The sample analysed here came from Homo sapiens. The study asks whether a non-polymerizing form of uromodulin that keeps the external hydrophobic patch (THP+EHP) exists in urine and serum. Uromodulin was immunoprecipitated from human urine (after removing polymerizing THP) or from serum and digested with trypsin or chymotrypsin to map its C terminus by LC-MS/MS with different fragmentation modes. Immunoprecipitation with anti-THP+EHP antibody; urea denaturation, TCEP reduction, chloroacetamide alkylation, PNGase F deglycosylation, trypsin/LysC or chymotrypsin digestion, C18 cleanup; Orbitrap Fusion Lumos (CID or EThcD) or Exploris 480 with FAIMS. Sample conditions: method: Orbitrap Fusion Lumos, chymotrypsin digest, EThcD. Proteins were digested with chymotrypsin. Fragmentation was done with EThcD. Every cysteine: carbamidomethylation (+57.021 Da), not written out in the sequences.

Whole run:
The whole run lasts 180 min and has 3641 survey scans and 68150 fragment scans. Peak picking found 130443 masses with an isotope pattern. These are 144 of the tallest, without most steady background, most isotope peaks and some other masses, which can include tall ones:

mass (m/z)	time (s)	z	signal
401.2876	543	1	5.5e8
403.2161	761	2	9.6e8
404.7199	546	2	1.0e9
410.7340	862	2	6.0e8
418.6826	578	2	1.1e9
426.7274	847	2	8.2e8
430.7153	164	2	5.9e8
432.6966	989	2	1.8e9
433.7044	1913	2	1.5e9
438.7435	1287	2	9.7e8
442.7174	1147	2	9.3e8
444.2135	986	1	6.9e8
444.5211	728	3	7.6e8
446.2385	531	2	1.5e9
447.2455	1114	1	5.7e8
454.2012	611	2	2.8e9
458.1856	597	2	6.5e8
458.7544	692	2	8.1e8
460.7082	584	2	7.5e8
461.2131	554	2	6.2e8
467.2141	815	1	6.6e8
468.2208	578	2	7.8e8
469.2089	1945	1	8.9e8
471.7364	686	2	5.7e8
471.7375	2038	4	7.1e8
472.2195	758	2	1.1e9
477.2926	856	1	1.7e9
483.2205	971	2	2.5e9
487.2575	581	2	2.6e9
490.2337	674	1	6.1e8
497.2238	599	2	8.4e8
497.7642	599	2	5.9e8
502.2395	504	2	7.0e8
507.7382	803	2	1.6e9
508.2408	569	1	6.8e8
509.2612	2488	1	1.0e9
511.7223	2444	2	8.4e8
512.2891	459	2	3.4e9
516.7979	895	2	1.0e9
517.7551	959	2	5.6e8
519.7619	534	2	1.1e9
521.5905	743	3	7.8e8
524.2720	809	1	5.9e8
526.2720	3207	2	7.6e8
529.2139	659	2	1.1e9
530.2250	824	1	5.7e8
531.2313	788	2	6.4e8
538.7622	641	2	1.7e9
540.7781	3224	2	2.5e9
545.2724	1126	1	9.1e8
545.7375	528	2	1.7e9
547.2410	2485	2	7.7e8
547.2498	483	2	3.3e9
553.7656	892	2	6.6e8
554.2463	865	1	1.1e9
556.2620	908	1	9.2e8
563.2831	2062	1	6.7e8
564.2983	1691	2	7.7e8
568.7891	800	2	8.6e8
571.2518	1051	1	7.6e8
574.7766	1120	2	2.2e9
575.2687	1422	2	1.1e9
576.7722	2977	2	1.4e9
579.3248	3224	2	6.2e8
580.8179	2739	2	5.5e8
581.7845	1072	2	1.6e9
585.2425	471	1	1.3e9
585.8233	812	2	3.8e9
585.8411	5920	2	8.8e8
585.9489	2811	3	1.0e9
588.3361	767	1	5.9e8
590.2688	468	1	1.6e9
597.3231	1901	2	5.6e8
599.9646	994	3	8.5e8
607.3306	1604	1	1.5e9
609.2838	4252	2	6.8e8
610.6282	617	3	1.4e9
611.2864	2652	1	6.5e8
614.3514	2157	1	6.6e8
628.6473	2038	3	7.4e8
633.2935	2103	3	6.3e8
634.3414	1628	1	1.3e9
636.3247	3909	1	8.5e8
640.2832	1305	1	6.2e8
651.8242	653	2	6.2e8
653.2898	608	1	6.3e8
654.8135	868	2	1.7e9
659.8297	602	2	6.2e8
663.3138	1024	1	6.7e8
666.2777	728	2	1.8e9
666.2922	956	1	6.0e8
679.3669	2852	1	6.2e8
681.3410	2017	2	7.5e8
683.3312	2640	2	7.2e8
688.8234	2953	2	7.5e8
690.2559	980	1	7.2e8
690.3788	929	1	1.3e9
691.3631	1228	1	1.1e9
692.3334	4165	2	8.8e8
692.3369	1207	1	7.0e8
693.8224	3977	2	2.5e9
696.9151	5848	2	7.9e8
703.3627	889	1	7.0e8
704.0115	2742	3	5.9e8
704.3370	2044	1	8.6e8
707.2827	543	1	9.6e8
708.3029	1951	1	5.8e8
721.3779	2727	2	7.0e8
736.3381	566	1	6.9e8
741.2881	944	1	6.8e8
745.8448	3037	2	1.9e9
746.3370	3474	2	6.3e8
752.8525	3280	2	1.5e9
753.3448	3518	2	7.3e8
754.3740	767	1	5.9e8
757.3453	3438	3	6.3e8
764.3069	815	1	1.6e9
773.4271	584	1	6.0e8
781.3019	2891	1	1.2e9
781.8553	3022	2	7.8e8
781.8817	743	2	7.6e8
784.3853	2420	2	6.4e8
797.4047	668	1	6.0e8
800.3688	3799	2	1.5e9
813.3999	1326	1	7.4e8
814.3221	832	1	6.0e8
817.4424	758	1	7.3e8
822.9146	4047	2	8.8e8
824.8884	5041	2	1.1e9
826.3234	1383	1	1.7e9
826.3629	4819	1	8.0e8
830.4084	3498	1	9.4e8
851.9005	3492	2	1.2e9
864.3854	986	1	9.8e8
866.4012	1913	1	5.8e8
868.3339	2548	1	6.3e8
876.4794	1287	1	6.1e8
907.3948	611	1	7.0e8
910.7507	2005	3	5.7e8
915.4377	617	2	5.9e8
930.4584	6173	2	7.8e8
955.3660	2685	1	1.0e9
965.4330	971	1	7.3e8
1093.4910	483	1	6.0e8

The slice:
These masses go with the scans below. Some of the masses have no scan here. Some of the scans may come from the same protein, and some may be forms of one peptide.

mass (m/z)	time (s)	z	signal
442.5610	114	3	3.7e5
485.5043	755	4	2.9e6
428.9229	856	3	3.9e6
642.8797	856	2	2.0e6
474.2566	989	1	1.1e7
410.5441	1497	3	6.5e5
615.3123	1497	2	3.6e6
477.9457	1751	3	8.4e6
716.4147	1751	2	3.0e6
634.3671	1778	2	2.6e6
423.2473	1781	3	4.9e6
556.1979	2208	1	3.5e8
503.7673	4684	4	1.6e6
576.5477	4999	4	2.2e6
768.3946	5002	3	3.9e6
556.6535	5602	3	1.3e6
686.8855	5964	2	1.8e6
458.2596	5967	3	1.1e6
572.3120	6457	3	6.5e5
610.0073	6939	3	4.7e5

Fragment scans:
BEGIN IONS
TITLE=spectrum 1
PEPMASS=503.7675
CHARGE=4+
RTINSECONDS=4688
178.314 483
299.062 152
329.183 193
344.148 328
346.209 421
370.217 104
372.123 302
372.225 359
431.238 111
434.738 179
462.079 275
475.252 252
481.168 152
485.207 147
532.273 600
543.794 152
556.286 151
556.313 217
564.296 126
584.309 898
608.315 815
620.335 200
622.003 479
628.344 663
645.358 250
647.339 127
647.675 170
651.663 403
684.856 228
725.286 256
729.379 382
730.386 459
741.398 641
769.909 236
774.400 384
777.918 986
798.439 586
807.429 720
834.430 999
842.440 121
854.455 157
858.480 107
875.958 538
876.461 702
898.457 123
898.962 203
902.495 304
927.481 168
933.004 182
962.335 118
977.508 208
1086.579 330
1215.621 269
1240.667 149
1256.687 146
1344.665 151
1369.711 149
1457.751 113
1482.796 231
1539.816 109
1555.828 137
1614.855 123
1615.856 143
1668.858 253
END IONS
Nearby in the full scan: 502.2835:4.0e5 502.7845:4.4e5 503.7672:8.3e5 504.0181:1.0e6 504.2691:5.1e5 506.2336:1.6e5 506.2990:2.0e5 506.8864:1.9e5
Peaks accounted for:
  329.183 b3
  346.209 c3
  475.252 c4
  532.273 c5
  543.794 c10++
  556.286 z9++
  556.313 z4
  564.296 y9++
  584.309 c15+++
  608.315 c11++
  620.335 z10++
  622.003 c16+++
  628.344 y10++
  645.358 c6
  684.856 z11++
  729.379 c13++
  741.398 z12++
  769.909 z13++
  774.400 c7
  777.918 y13++
  798.439 z6
  807.429 c14++
  834.430 z14++
  842.440 y14++
  875.958 c15++
  876.461 c15++ M+1
  898.457 z15++
  898.962 z15++ M+1
  902.495 c8
  927.481 z7
  1086.579 c10
  1215.621 c11
  1240.667 z10+H
  1344.665 c12
  1369.711 z11+H
  1457.751 c13
  1482.796 z12+H
  1539.816 z13+H
  1668.858 z14+H
Peptide matches:
* LSQEGLEKSPEEIRHLF: 99%
Source protein: 3-mercaptopyruvate sulfurtransferase (MPST, P25325)

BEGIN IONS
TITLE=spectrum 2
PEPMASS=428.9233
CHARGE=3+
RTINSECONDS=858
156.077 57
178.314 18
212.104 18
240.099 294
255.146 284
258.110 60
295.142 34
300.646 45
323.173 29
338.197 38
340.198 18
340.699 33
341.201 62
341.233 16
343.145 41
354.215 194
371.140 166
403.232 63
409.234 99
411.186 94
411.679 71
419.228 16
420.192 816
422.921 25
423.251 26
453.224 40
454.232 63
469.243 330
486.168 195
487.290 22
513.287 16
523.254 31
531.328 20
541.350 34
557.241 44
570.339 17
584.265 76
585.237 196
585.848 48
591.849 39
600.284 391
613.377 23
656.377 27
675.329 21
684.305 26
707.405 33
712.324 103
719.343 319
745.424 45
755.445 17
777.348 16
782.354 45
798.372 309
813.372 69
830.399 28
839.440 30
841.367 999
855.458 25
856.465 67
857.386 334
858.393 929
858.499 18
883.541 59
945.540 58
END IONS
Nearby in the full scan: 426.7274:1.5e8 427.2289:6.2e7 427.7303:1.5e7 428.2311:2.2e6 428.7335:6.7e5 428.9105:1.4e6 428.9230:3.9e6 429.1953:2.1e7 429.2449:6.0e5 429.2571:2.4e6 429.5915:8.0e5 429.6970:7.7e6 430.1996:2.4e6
Peaks accounted for:
  240.099 b2-H2O
  258.110 b2
  341.233 z3
  403.232 c3
  422.921 prec-H2O+++
  423.251 prec-NH3+++
  531.328 c4
  541.350 z5
  570.339 y10-NH3++
  585.848 c10++
  656.377 z6
  745.424 c6
  755.445 z7
  883.541 z8
  945.540 c8
Peptide matches:
* QEKKVDLSKPL: 90%
Source protein: 3-mercaptopyruvate sulfurtransferase (MPST, P25325)

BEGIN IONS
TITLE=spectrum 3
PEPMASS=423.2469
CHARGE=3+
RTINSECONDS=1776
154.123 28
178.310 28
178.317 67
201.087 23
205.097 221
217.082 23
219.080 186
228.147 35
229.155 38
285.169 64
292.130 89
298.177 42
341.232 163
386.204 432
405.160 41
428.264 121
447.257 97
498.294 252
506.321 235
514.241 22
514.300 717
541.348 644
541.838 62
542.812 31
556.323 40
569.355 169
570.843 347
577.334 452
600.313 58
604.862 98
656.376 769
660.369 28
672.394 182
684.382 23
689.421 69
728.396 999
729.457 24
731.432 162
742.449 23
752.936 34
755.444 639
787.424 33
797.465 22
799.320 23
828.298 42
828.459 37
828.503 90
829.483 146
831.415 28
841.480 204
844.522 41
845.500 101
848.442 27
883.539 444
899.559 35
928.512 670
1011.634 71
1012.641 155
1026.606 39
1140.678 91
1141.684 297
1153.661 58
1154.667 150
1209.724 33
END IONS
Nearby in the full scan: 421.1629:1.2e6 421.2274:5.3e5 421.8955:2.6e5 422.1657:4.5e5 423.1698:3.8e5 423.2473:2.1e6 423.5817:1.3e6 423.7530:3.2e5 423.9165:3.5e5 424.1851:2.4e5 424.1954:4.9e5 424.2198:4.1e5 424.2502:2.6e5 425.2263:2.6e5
Against scan 2, the neutral mass is about 17.03 Da lighter. Recurring here: that scan's z3, z5, z6, z7 and z8. Moved by the same mass, divided by the ion's charge: scan 2's c3 to 386.204, c4 to 514.300, c6 to 728.396, c8 to 928.512, c10++ to 577.334.
Peaks accounted for:
  229.155 y2
  341.232 z3
  386.204 c3
  428.264 z4
  506.321 z9++
  514.300 c4
  541.348 z5
  570.843 z10++
  577.334 c10++
  656.376 z6
  672.394 y6
  728.396 c6
  755.444 z7
  841.480 c7
  883.539 z8
  899.559 y8
  928.512 c8
  1011.634 z9
  1012.641 z9+H
  1140.678 z10
  1141.684 z10+H
  1153.661 c10
Peptide matches:
* (-17.03)-QEKKVDLSKPL: 99%
Source protein: 3-mercaptopyruvate sulfurtransferase (MPST, P25325)

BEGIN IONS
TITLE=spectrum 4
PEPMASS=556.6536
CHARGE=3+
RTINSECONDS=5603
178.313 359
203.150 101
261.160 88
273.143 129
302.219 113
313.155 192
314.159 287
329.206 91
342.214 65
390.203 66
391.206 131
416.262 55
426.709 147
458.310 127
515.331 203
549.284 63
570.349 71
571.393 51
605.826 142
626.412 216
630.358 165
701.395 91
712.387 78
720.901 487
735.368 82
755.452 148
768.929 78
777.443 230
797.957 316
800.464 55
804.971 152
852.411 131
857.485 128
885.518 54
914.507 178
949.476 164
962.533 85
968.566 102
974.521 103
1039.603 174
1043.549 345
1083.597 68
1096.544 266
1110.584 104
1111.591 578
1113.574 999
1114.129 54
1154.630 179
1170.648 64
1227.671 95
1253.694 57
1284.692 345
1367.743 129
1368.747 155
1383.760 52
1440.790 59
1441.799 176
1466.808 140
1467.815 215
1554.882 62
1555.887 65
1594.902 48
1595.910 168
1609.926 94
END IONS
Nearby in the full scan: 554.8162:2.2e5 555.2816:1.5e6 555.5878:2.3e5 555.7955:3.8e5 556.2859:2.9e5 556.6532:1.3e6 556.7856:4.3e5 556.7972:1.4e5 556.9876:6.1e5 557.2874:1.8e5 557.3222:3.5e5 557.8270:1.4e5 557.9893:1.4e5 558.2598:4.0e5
Peaks accounted for:
  203.150 c2
  302.219 c3
  342.214 int. KVN
  416.262 c4
  458.310 y4
  515.331 c5
  549.284 b12++
  571.393 y5
  605.826 b13++
  626.412 z6
  630.358 c6
  701.395 c7
  712.387 b15++
  720.901 c15++
  755.452 z7
  768.929 b16++
  777.443 c16++
  797.957 z16++
  800.464 c8
  857.485 c9
  885.518 y9
  914.507 c10
  968.566 z10
  1039.603 z11
  1043.549 c11
  1113.574 c12-H
  1154.630 z12
  1170.648 y12
  1227.671 c13
  1253.694 z13
  1284.692 c14
  1367.743 z14
  1368.747 z14+H
  1383.760 y14
  1440.790 c15
  1466.808 z15
  1467.815 z15+H
  1594.902 z16
  1595.910 z16+H
Peptide matches:
* GKVNVDAVGGEALGRLL: 99%
Source protein: Hemoglobin subunit delta (HBD, P02042) (or a close relative)

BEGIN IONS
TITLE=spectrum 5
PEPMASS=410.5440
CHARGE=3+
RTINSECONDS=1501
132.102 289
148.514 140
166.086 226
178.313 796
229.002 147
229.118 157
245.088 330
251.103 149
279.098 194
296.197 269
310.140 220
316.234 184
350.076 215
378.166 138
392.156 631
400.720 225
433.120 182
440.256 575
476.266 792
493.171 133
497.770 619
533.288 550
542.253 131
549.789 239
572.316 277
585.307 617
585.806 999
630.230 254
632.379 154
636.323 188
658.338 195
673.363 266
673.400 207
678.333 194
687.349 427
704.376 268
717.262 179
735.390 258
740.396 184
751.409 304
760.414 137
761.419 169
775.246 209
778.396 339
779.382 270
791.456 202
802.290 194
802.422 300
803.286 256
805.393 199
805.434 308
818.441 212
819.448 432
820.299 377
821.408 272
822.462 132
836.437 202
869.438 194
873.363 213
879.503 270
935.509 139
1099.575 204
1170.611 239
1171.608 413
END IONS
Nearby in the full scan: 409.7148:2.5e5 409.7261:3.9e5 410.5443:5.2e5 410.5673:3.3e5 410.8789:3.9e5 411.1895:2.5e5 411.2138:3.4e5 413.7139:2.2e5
Peaks accounted for:
  251.103 a2
  279.098 b2
  378.166 b3
  440.256 c7++
  476.266 y8++
  497.770 c8++
  533.288 c9++
  549.789 z9++
  636.323 z5
  735.390 z6
  751.409 y6
  836.437 z7
  879.503 c7
  935.509 z8
  1099.575 z9+H
Peptide matches:
* DYVTVRKDAY: 99%
Source protein: Retinoid-inducible serine carboxypeptidase (SCPEP1, Q9HB40)

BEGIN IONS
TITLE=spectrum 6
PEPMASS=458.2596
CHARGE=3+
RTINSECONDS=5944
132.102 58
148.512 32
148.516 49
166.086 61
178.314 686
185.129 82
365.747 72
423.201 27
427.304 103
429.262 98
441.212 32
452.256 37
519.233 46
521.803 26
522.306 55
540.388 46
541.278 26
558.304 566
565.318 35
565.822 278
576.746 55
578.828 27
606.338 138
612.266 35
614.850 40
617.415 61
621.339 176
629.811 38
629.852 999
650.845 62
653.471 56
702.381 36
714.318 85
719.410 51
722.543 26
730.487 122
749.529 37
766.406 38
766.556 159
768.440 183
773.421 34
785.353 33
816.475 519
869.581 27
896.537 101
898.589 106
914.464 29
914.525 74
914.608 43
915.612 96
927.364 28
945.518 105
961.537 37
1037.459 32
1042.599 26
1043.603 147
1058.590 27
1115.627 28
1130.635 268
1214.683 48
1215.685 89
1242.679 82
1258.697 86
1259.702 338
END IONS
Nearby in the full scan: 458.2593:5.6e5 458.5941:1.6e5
Peaks accounted for:
  132.102 y1
  429.262 c3
  452.256 prec-H2O+++
  522.306 c8++
  541.278 b4
  558.304 c4
  565.822 c9++
  606.338 z5
  621.339 b10++
  629.852 c10++
  702.381 y6-NH3
  719.410 y6
  768.440 c6
  816.475 z7
  896.537 c7
  945.518 z8
  961.537 y8
  1042.599 c8-H
  1043.603 c8
  1058.590 y9
  1130.635 c9
  1258.697 c10
Peptide matches:
* KWPELPKFSQL: 99%
Source protein: Retinoid-inducible serine carboxypeptidase (SCPEP1, Q9HB40)

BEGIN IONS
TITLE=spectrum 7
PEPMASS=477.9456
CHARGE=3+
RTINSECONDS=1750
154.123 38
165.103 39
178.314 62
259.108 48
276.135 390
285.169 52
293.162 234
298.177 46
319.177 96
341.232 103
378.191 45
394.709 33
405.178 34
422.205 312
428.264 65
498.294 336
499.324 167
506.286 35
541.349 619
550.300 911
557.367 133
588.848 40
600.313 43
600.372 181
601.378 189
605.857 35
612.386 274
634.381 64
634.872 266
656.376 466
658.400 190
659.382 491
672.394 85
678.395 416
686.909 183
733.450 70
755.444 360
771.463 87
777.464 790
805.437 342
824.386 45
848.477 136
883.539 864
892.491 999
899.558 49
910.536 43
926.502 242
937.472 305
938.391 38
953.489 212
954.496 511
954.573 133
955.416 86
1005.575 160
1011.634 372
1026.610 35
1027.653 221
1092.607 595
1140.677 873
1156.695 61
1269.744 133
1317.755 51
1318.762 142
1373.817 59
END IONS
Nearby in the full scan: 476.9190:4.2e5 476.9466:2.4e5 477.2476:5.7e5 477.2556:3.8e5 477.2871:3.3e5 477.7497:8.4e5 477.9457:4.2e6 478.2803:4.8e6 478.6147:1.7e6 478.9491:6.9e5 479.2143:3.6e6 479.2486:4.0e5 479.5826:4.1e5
Compared with scan 2, the neutral mass is about 147.07 Da heavier. Recurring here: that scan's z3, z5, z6, z7 and z8. Moved by the same mass: that scan's b2 to 405.178 (b3 here), c3 to 550.300 (c4 here), c4 to 678.395 (c5 here), c6 to 892.491 (c7 here), c8 to 1092.607 (c9 here).
Peaks accounted for:
  165.103 c1
  259.108 b2-NH3
  276.135 b2
  293.162 c2
  341.232 z3
  405.178 b3
  422.205 c3
  428.264 z4
  541.349 z5
  550.300 c4
  557.367 y5
  634.872 z11++
  656.376 z6
  659.382 c11++
  672.394 y6
  678.395 c5
  755.444 z7
  771.463 y7
  777.464 c6
  883.539 z8
  892.491 c7
  899.558 y8
  1005.575 c8
  1011.634 z9
  1027.653 y9
  1092.607 c9
  1140.677 z10
  1156.695 y10
  1269.744 z11+H
  1317.755 c11
Peptide matches:
* FQEKKVDLSKPL: 99%
Source protein: 3-mercaptopyruvate sulfurtransferase (MPST, P25325)

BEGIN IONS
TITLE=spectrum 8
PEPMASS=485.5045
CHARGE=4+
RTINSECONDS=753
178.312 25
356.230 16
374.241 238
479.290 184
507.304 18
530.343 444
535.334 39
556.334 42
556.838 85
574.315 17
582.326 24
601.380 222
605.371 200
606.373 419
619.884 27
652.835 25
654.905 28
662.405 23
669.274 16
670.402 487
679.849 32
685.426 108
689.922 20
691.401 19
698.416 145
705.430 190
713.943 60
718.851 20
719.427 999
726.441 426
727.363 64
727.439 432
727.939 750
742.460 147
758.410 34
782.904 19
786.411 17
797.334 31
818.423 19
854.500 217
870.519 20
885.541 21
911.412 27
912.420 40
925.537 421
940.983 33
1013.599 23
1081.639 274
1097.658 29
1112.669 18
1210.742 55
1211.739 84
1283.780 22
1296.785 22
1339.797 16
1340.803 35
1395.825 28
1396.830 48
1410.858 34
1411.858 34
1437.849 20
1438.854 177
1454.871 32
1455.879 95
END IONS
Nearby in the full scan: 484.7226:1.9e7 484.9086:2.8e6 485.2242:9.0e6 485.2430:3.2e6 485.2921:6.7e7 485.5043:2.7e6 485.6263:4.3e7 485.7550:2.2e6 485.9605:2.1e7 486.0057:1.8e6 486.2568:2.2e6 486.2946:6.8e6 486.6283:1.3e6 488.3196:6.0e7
Peaks accounted for:
  582.326 z5
  679.849 c12++
  758.410 c6
  782.904 z14++
  786.411 c14++
  818.423 z15++
Peptide matches:
* MRARPEDVISEGRGKTH: 90%
Source protein: 3-mercaptopyruvate sulfurtransferase (MPST, P25325)

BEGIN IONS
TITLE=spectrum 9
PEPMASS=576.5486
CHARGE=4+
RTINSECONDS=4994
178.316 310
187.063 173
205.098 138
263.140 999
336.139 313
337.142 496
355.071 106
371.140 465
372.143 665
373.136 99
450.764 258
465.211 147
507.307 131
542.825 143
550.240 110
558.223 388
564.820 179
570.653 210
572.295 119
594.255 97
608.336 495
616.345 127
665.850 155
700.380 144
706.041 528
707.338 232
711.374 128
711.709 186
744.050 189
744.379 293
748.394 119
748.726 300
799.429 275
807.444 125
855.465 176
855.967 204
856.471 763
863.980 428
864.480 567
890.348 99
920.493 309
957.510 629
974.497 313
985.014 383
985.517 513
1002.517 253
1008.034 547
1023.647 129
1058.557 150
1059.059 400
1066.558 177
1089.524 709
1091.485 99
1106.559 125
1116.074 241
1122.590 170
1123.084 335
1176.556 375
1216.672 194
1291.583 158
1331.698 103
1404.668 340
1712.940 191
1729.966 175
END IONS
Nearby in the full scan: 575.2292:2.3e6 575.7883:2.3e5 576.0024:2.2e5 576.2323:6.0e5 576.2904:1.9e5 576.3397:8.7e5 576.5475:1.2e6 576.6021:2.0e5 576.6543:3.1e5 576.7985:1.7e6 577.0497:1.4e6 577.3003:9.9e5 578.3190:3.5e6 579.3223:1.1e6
Peaks accounted for:
  205.098 y1
  450.764 z7++
  465.211 c4
  507.307 z8++
  564.820 z9++
  572.295 prec-NH3++++
  594.255 c5
  608.336 z10++
  616.345 y10++
  665.850 z11++
  706.041 c19+++
  707.338 c6
  711.374 y18+++
  711.709 y18+++ M+1
  744.050 z19+++
  744.379 z19+++ M+1
  799.429 z14++
  807.444 y14++
  855.465 y15-NH3++
  855.967 z15++
  863.980 y15++
  864.480 y15++ M+1
  920.493 z16++
  957.510 c17++
  974.497 c9
  985.014 z17++
  985.517 z17++ M+1
  1008.034 c18++
  1058.557 c19++
  1066.558 y18++
  1089.524 c10
  1176.556 c11
  1216.672 z10+H
  1291.583 c12
  1331.698 z11+H
  1404.668 c13
Peptide matches:
* GNFEEIGPLDSDLKPRKTTW: 99%
Source protein: Retinoid-inducible serine carboxypeptidase (SCPEP1, Q9HB40)

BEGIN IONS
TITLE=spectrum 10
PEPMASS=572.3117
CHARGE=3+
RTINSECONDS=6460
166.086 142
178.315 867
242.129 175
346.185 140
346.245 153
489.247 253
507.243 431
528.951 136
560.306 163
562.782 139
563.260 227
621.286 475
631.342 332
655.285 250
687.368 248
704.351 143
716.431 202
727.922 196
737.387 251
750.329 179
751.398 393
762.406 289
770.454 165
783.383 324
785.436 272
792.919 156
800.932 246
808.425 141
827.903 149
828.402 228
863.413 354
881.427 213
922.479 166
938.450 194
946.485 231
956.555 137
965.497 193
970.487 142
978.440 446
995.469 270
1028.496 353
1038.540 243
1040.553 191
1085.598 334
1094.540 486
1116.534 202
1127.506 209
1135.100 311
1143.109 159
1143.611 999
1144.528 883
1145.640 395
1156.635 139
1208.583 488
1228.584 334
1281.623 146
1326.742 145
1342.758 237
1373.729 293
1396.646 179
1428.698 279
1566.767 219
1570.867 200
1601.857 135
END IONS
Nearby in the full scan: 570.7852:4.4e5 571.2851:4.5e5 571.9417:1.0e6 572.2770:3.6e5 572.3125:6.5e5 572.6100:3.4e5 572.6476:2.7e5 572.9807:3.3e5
Peaks accounted for:
  560.306 c5
  631.342 c6
  687.368 c13++
  727.922 z14++
  751.398 c14++
  770.454 z7
  785.436 z15++
  800.932 c15++
  946.485 c9
  956.555 z9
  1085.598 z10
  1326.742 z13
  1342.758 y13
  1373.729 c13
  1570.867 z15+H
Peptide matches:
* EDKGLAEVSKVAEQVL: 99%
Source protein: Retinoid-inducible serine carboxypeptidase (SCPEP1, Q9HB40)

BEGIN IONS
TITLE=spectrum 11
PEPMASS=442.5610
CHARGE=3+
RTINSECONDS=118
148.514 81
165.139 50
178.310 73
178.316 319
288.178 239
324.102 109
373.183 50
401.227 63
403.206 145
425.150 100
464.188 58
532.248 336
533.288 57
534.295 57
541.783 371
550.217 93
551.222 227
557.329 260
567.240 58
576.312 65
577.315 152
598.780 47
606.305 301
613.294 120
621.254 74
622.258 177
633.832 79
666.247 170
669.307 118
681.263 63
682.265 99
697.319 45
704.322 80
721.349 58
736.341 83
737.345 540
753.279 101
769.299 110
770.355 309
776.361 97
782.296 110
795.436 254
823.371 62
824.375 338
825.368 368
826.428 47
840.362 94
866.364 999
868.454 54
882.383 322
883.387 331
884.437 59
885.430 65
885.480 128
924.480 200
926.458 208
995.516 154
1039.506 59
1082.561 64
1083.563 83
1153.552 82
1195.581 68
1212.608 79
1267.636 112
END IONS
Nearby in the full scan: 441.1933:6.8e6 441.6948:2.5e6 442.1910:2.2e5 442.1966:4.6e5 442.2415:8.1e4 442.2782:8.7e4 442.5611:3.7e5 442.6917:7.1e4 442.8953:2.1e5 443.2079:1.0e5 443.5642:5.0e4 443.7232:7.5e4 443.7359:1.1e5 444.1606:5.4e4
Peaks accounted for:
  288.178 c2
  401.227 z3
  403.206 c3
  532.248 c4
  541.783 c8++
  557.329 z4
  606.305 c9++
  669.307 c5
  770.355 c6
  795.436 z6
  924.480 z7
  926.458 c7
  1039.506 z8
  1082.561 c8
  1083.563 c8 M+1
  1153.552 z9
Peptide matches:
* RNDEHTRREL: 99%
Source protein: Transforming protein RhoA (RHOA, P61586)

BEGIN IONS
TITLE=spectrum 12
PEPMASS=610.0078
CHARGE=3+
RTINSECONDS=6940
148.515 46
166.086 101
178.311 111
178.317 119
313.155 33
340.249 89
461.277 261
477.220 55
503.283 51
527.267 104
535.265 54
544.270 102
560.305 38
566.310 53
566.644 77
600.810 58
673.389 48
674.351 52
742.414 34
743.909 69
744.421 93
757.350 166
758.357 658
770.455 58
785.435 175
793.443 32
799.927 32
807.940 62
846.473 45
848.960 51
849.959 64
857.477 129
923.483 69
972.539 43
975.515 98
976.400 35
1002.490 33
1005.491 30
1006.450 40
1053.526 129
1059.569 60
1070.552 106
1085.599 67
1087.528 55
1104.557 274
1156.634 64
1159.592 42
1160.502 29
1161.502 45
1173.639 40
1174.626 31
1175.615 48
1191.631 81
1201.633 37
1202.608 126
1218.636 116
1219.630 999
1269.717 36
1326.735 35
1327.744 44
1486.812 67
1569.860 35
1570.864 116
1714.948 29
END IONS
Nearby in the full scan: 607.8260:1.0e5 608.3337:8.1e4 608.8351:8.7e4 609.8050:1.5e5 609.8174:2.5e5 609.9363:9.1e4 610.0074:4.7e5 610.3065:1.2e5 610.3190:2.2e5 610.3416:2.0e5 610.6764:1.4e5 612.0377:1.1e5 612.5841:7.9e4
Compared with scan 10, the neutral mass is about 113.09 Da heavier. Recurring here: scan 10's z7, z10, z13 and z15++. Moved by the same mass, divided by the ion's charge: that scan's c5 to 673.389 (c6 here), c6 to 744.421 (c7 here), c9 to 1059.569 (c10 here), c13 to 1486.812 (c14 here), c13++ to 743.909 (c14++ here).
Peaks accounted for:
  503.283 c4
  560.305 c5
  673.389 c6
  743.909 c14++
  744.421 c7
  770.455 z7
  785.435 z15++
  793.443 y15++
  807.940 c15++
  848.960 b16++
  849.959 z16++
  972.539 c9
  1059.569 c10
  1085.599 z10
  1156.634 z11
  1269.717 b12
  1326.735 z13
  1327.744 z13+H
  1486.812 c14
  1569.860 z15
  1570.864 z15+H
Peptide matches:
* LEDKGLAEVSKVAEQVL: 99%
Source protein: Retinoid-inducible serine carboxypeptidase (SCPEP1, Q9HB40)

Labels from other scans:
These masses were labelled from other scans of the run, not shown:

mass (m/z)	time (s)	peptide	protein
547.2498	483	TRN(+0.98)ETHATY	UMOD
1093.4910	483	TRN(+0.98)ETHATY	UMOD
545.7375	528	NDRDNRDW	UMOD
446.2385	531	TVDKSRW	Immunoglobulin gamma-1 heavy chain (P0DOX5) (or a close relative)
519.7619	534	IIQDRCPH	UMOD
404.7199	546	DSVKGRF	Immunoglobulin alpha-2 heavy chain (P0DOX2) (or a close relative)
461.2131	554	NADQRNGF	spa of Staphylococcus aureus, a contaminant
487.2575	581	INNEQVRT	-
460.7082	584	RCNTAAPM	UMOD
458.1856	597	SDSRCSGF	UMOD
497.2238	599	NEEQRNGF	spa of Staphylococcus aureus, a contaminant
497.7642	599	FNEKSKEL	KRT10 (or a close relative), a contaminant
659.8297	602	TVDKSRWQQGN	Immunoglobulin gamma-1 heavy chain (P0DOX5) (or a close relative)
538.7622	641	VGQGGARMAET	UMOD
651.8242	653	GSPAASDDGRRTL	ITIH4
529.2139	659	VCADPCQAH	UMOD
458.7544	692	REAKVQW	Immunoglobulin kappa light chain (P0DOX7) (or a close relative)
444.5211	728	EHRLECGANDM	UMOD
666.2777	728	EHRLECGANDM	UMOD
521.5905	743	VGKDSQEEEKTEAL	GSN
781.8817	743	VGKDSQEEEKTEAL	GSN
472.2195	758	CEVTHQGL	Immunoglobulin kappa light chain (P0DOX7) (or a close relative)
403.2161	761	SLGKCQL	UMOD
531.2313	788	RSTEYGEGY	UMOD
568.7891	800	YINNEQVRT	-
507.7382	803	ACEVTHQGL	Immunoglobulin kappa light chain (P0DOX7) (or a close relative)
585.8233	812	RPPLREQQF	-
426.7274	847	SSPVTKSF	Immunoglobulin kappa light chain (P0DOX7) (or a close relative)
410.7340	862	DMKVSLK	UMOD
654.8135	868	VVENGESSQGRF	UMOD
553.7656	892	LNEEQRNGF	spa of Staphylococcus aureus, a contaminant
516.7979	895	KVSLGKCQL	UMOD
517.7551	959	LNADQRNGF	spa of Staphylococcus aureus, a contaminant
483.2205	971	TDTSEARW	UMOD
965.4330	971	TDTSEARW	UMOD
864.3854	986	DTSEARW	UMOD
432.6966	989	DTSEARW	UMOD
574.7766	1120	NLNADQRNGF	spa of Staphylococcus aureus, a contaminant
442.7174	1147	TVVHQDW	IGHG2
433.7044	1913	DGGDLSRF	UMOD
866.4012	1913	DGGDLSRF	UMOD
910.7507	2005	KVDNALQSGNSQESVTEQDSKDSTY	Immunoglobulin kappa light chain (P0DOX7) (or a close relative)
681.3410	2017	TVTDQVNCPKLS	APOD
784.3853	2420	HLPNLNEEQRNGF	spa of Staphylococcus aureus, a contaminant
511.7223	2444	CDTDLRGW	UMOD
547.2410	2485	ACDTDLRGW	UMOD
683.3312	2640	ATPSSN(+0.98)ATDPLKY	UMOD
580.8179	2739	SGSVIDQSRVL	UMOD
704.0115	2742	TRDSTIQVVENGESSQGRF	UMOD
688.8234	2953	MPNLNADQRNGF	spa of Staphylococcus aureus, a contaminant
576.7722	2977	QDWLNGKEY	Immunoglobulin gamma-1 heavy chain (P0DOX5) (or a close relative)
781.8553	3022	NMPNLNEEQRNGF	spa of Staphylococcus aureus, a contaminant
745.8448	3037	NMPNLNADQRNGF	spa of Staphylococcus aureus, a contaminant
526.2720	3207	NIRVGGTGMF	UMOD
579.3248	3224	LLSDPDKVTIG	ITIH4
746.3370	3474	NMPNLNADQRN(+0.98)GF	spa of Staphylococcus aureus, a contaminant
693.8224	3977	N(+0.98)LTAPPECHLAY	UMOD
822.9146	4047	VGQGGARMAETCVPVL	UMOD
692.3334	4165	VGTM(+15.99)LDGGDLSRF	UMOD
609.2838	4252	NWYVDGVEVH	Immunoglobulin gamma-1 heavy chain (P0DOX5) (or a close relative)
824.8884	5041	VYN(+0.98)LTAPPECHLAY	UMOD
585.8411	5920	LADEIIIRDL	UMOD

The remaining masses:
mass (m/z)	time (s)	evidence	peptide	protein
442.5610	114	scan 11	RNDEHTRREL	RHOA
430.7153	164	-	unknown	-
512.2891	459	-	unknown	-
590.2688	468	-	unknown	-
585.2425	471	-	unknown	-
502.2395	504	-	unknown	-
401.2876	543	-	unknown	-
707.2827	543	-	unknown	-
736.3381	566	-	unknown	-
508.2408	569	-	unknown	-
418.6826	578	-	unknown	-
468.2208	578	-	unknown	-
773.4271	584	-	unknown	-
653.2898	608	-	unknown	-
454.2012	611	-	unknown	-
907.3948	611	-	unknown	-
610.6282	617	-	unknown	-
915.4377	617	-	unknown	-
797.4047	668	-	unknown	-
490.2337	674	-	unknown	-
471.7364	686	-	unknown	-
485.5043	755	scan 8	MRARPEDVISEGRGKTH	MPST
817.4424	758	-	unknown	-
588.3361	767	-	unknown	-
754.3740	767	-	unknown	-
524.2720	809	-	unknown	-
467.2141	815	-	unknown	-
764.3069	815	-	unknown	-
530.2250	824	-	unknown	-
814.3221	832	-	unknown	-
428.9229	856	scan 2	QEKKVDLSKPL	MPST
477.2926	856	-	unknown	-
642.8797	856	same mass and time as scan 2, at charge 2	QEKKVDLSKPL	MPST
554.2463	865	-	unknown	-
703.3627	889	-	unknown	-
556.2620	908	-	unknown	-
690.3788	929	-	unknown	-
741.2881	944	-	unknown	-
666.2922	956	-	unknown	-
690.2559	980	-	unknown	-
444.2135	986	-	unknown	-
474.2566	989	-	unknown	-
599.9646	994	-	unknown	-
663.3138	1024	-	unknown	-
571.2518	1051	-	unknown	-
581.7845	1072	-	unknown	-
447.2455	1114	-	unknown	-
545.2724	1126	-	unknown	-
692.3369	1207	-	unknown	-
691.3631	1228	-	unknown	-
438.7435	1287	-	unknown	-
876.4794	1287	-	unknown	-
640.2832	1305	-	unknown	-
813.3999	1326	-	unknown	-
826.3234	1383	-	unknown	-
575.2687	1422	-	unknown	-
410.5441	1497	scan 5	DYVTVRKDAY	SCPEP1
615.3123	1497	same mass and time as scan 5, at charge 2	DYVTVRKDAY	SCPEP1
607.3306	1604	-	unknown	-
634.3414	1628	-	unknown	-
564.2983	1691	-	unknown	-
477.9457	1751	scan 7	FQEKKVDLSKPL	MPST
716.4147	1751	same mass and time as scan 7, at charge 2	FQEKKVDLSKPL	MPST
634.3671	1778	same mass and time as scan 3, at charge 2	(-17.03)-QEKKVDLSKPL	MPST
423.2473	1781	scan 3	(-17.03)-QEKKVDLSKPL	MPST
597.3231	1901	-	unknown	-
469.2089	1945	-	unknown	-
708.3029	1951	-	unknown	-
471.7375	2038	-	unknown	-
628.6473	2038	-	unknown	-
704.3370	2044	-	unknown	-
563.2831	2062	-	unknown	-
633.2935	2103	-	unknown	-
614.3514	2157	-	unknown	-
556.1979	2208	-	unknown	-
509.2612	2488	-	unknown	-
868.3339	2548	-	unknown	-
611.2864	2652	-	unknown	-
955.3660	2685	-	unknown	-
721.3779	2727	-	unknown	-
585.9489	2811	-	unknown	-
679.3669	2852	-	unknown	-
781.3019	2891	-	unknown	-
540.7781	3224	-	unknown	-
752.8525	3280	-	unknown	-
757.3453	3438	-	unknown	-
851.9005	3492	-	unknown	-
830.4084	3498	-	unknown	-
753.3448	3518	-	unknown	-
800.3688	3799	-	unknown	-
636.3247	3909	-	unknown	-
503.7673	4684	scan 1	LSQEGLEKSPEEIRHLF	MPST
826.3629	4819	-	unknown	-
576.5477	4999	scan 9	GNFEEIGPLDSDLKPRKTTW	SCPEP1
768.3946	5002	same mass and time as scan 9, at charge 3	GNFEEIGPLDSDLKPRKTTW	SCPEP1
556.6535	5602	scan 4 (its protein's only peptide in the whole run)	GKVNVDAVGGEALGRLL	HBD (or a close relative) (rests on one peptide)
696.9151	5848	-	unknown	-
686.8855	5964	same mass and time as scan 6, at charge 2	KWPELPKFSQL	SCPEP1
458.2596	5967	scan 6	KWPELPKFSQL	SCPEP1
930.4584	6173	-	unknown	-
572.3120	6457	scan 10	EDKGLAEVSKVAEQVL	SCPEP1
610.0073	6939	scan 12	LEDKGLAEVSKVAEQVL	SCPEP1

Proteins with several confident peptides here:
- Scans 1, 2, 3, 7 and 8: 4 peptides of 3-mercaptopyruvate sulfurtransferase (MPST, P25325). These scans cover residues 217-244 and 281-297 of its 297 residues.
- Scans 5, 6, 9, 10 and 12: 5 peptides of Retinoid-inducible serine carboxypeptidase (SCPEP1, Q9HB40). These scans cover residues 41-50, 86-105, 222-238 and 387-397 of its 452 residues.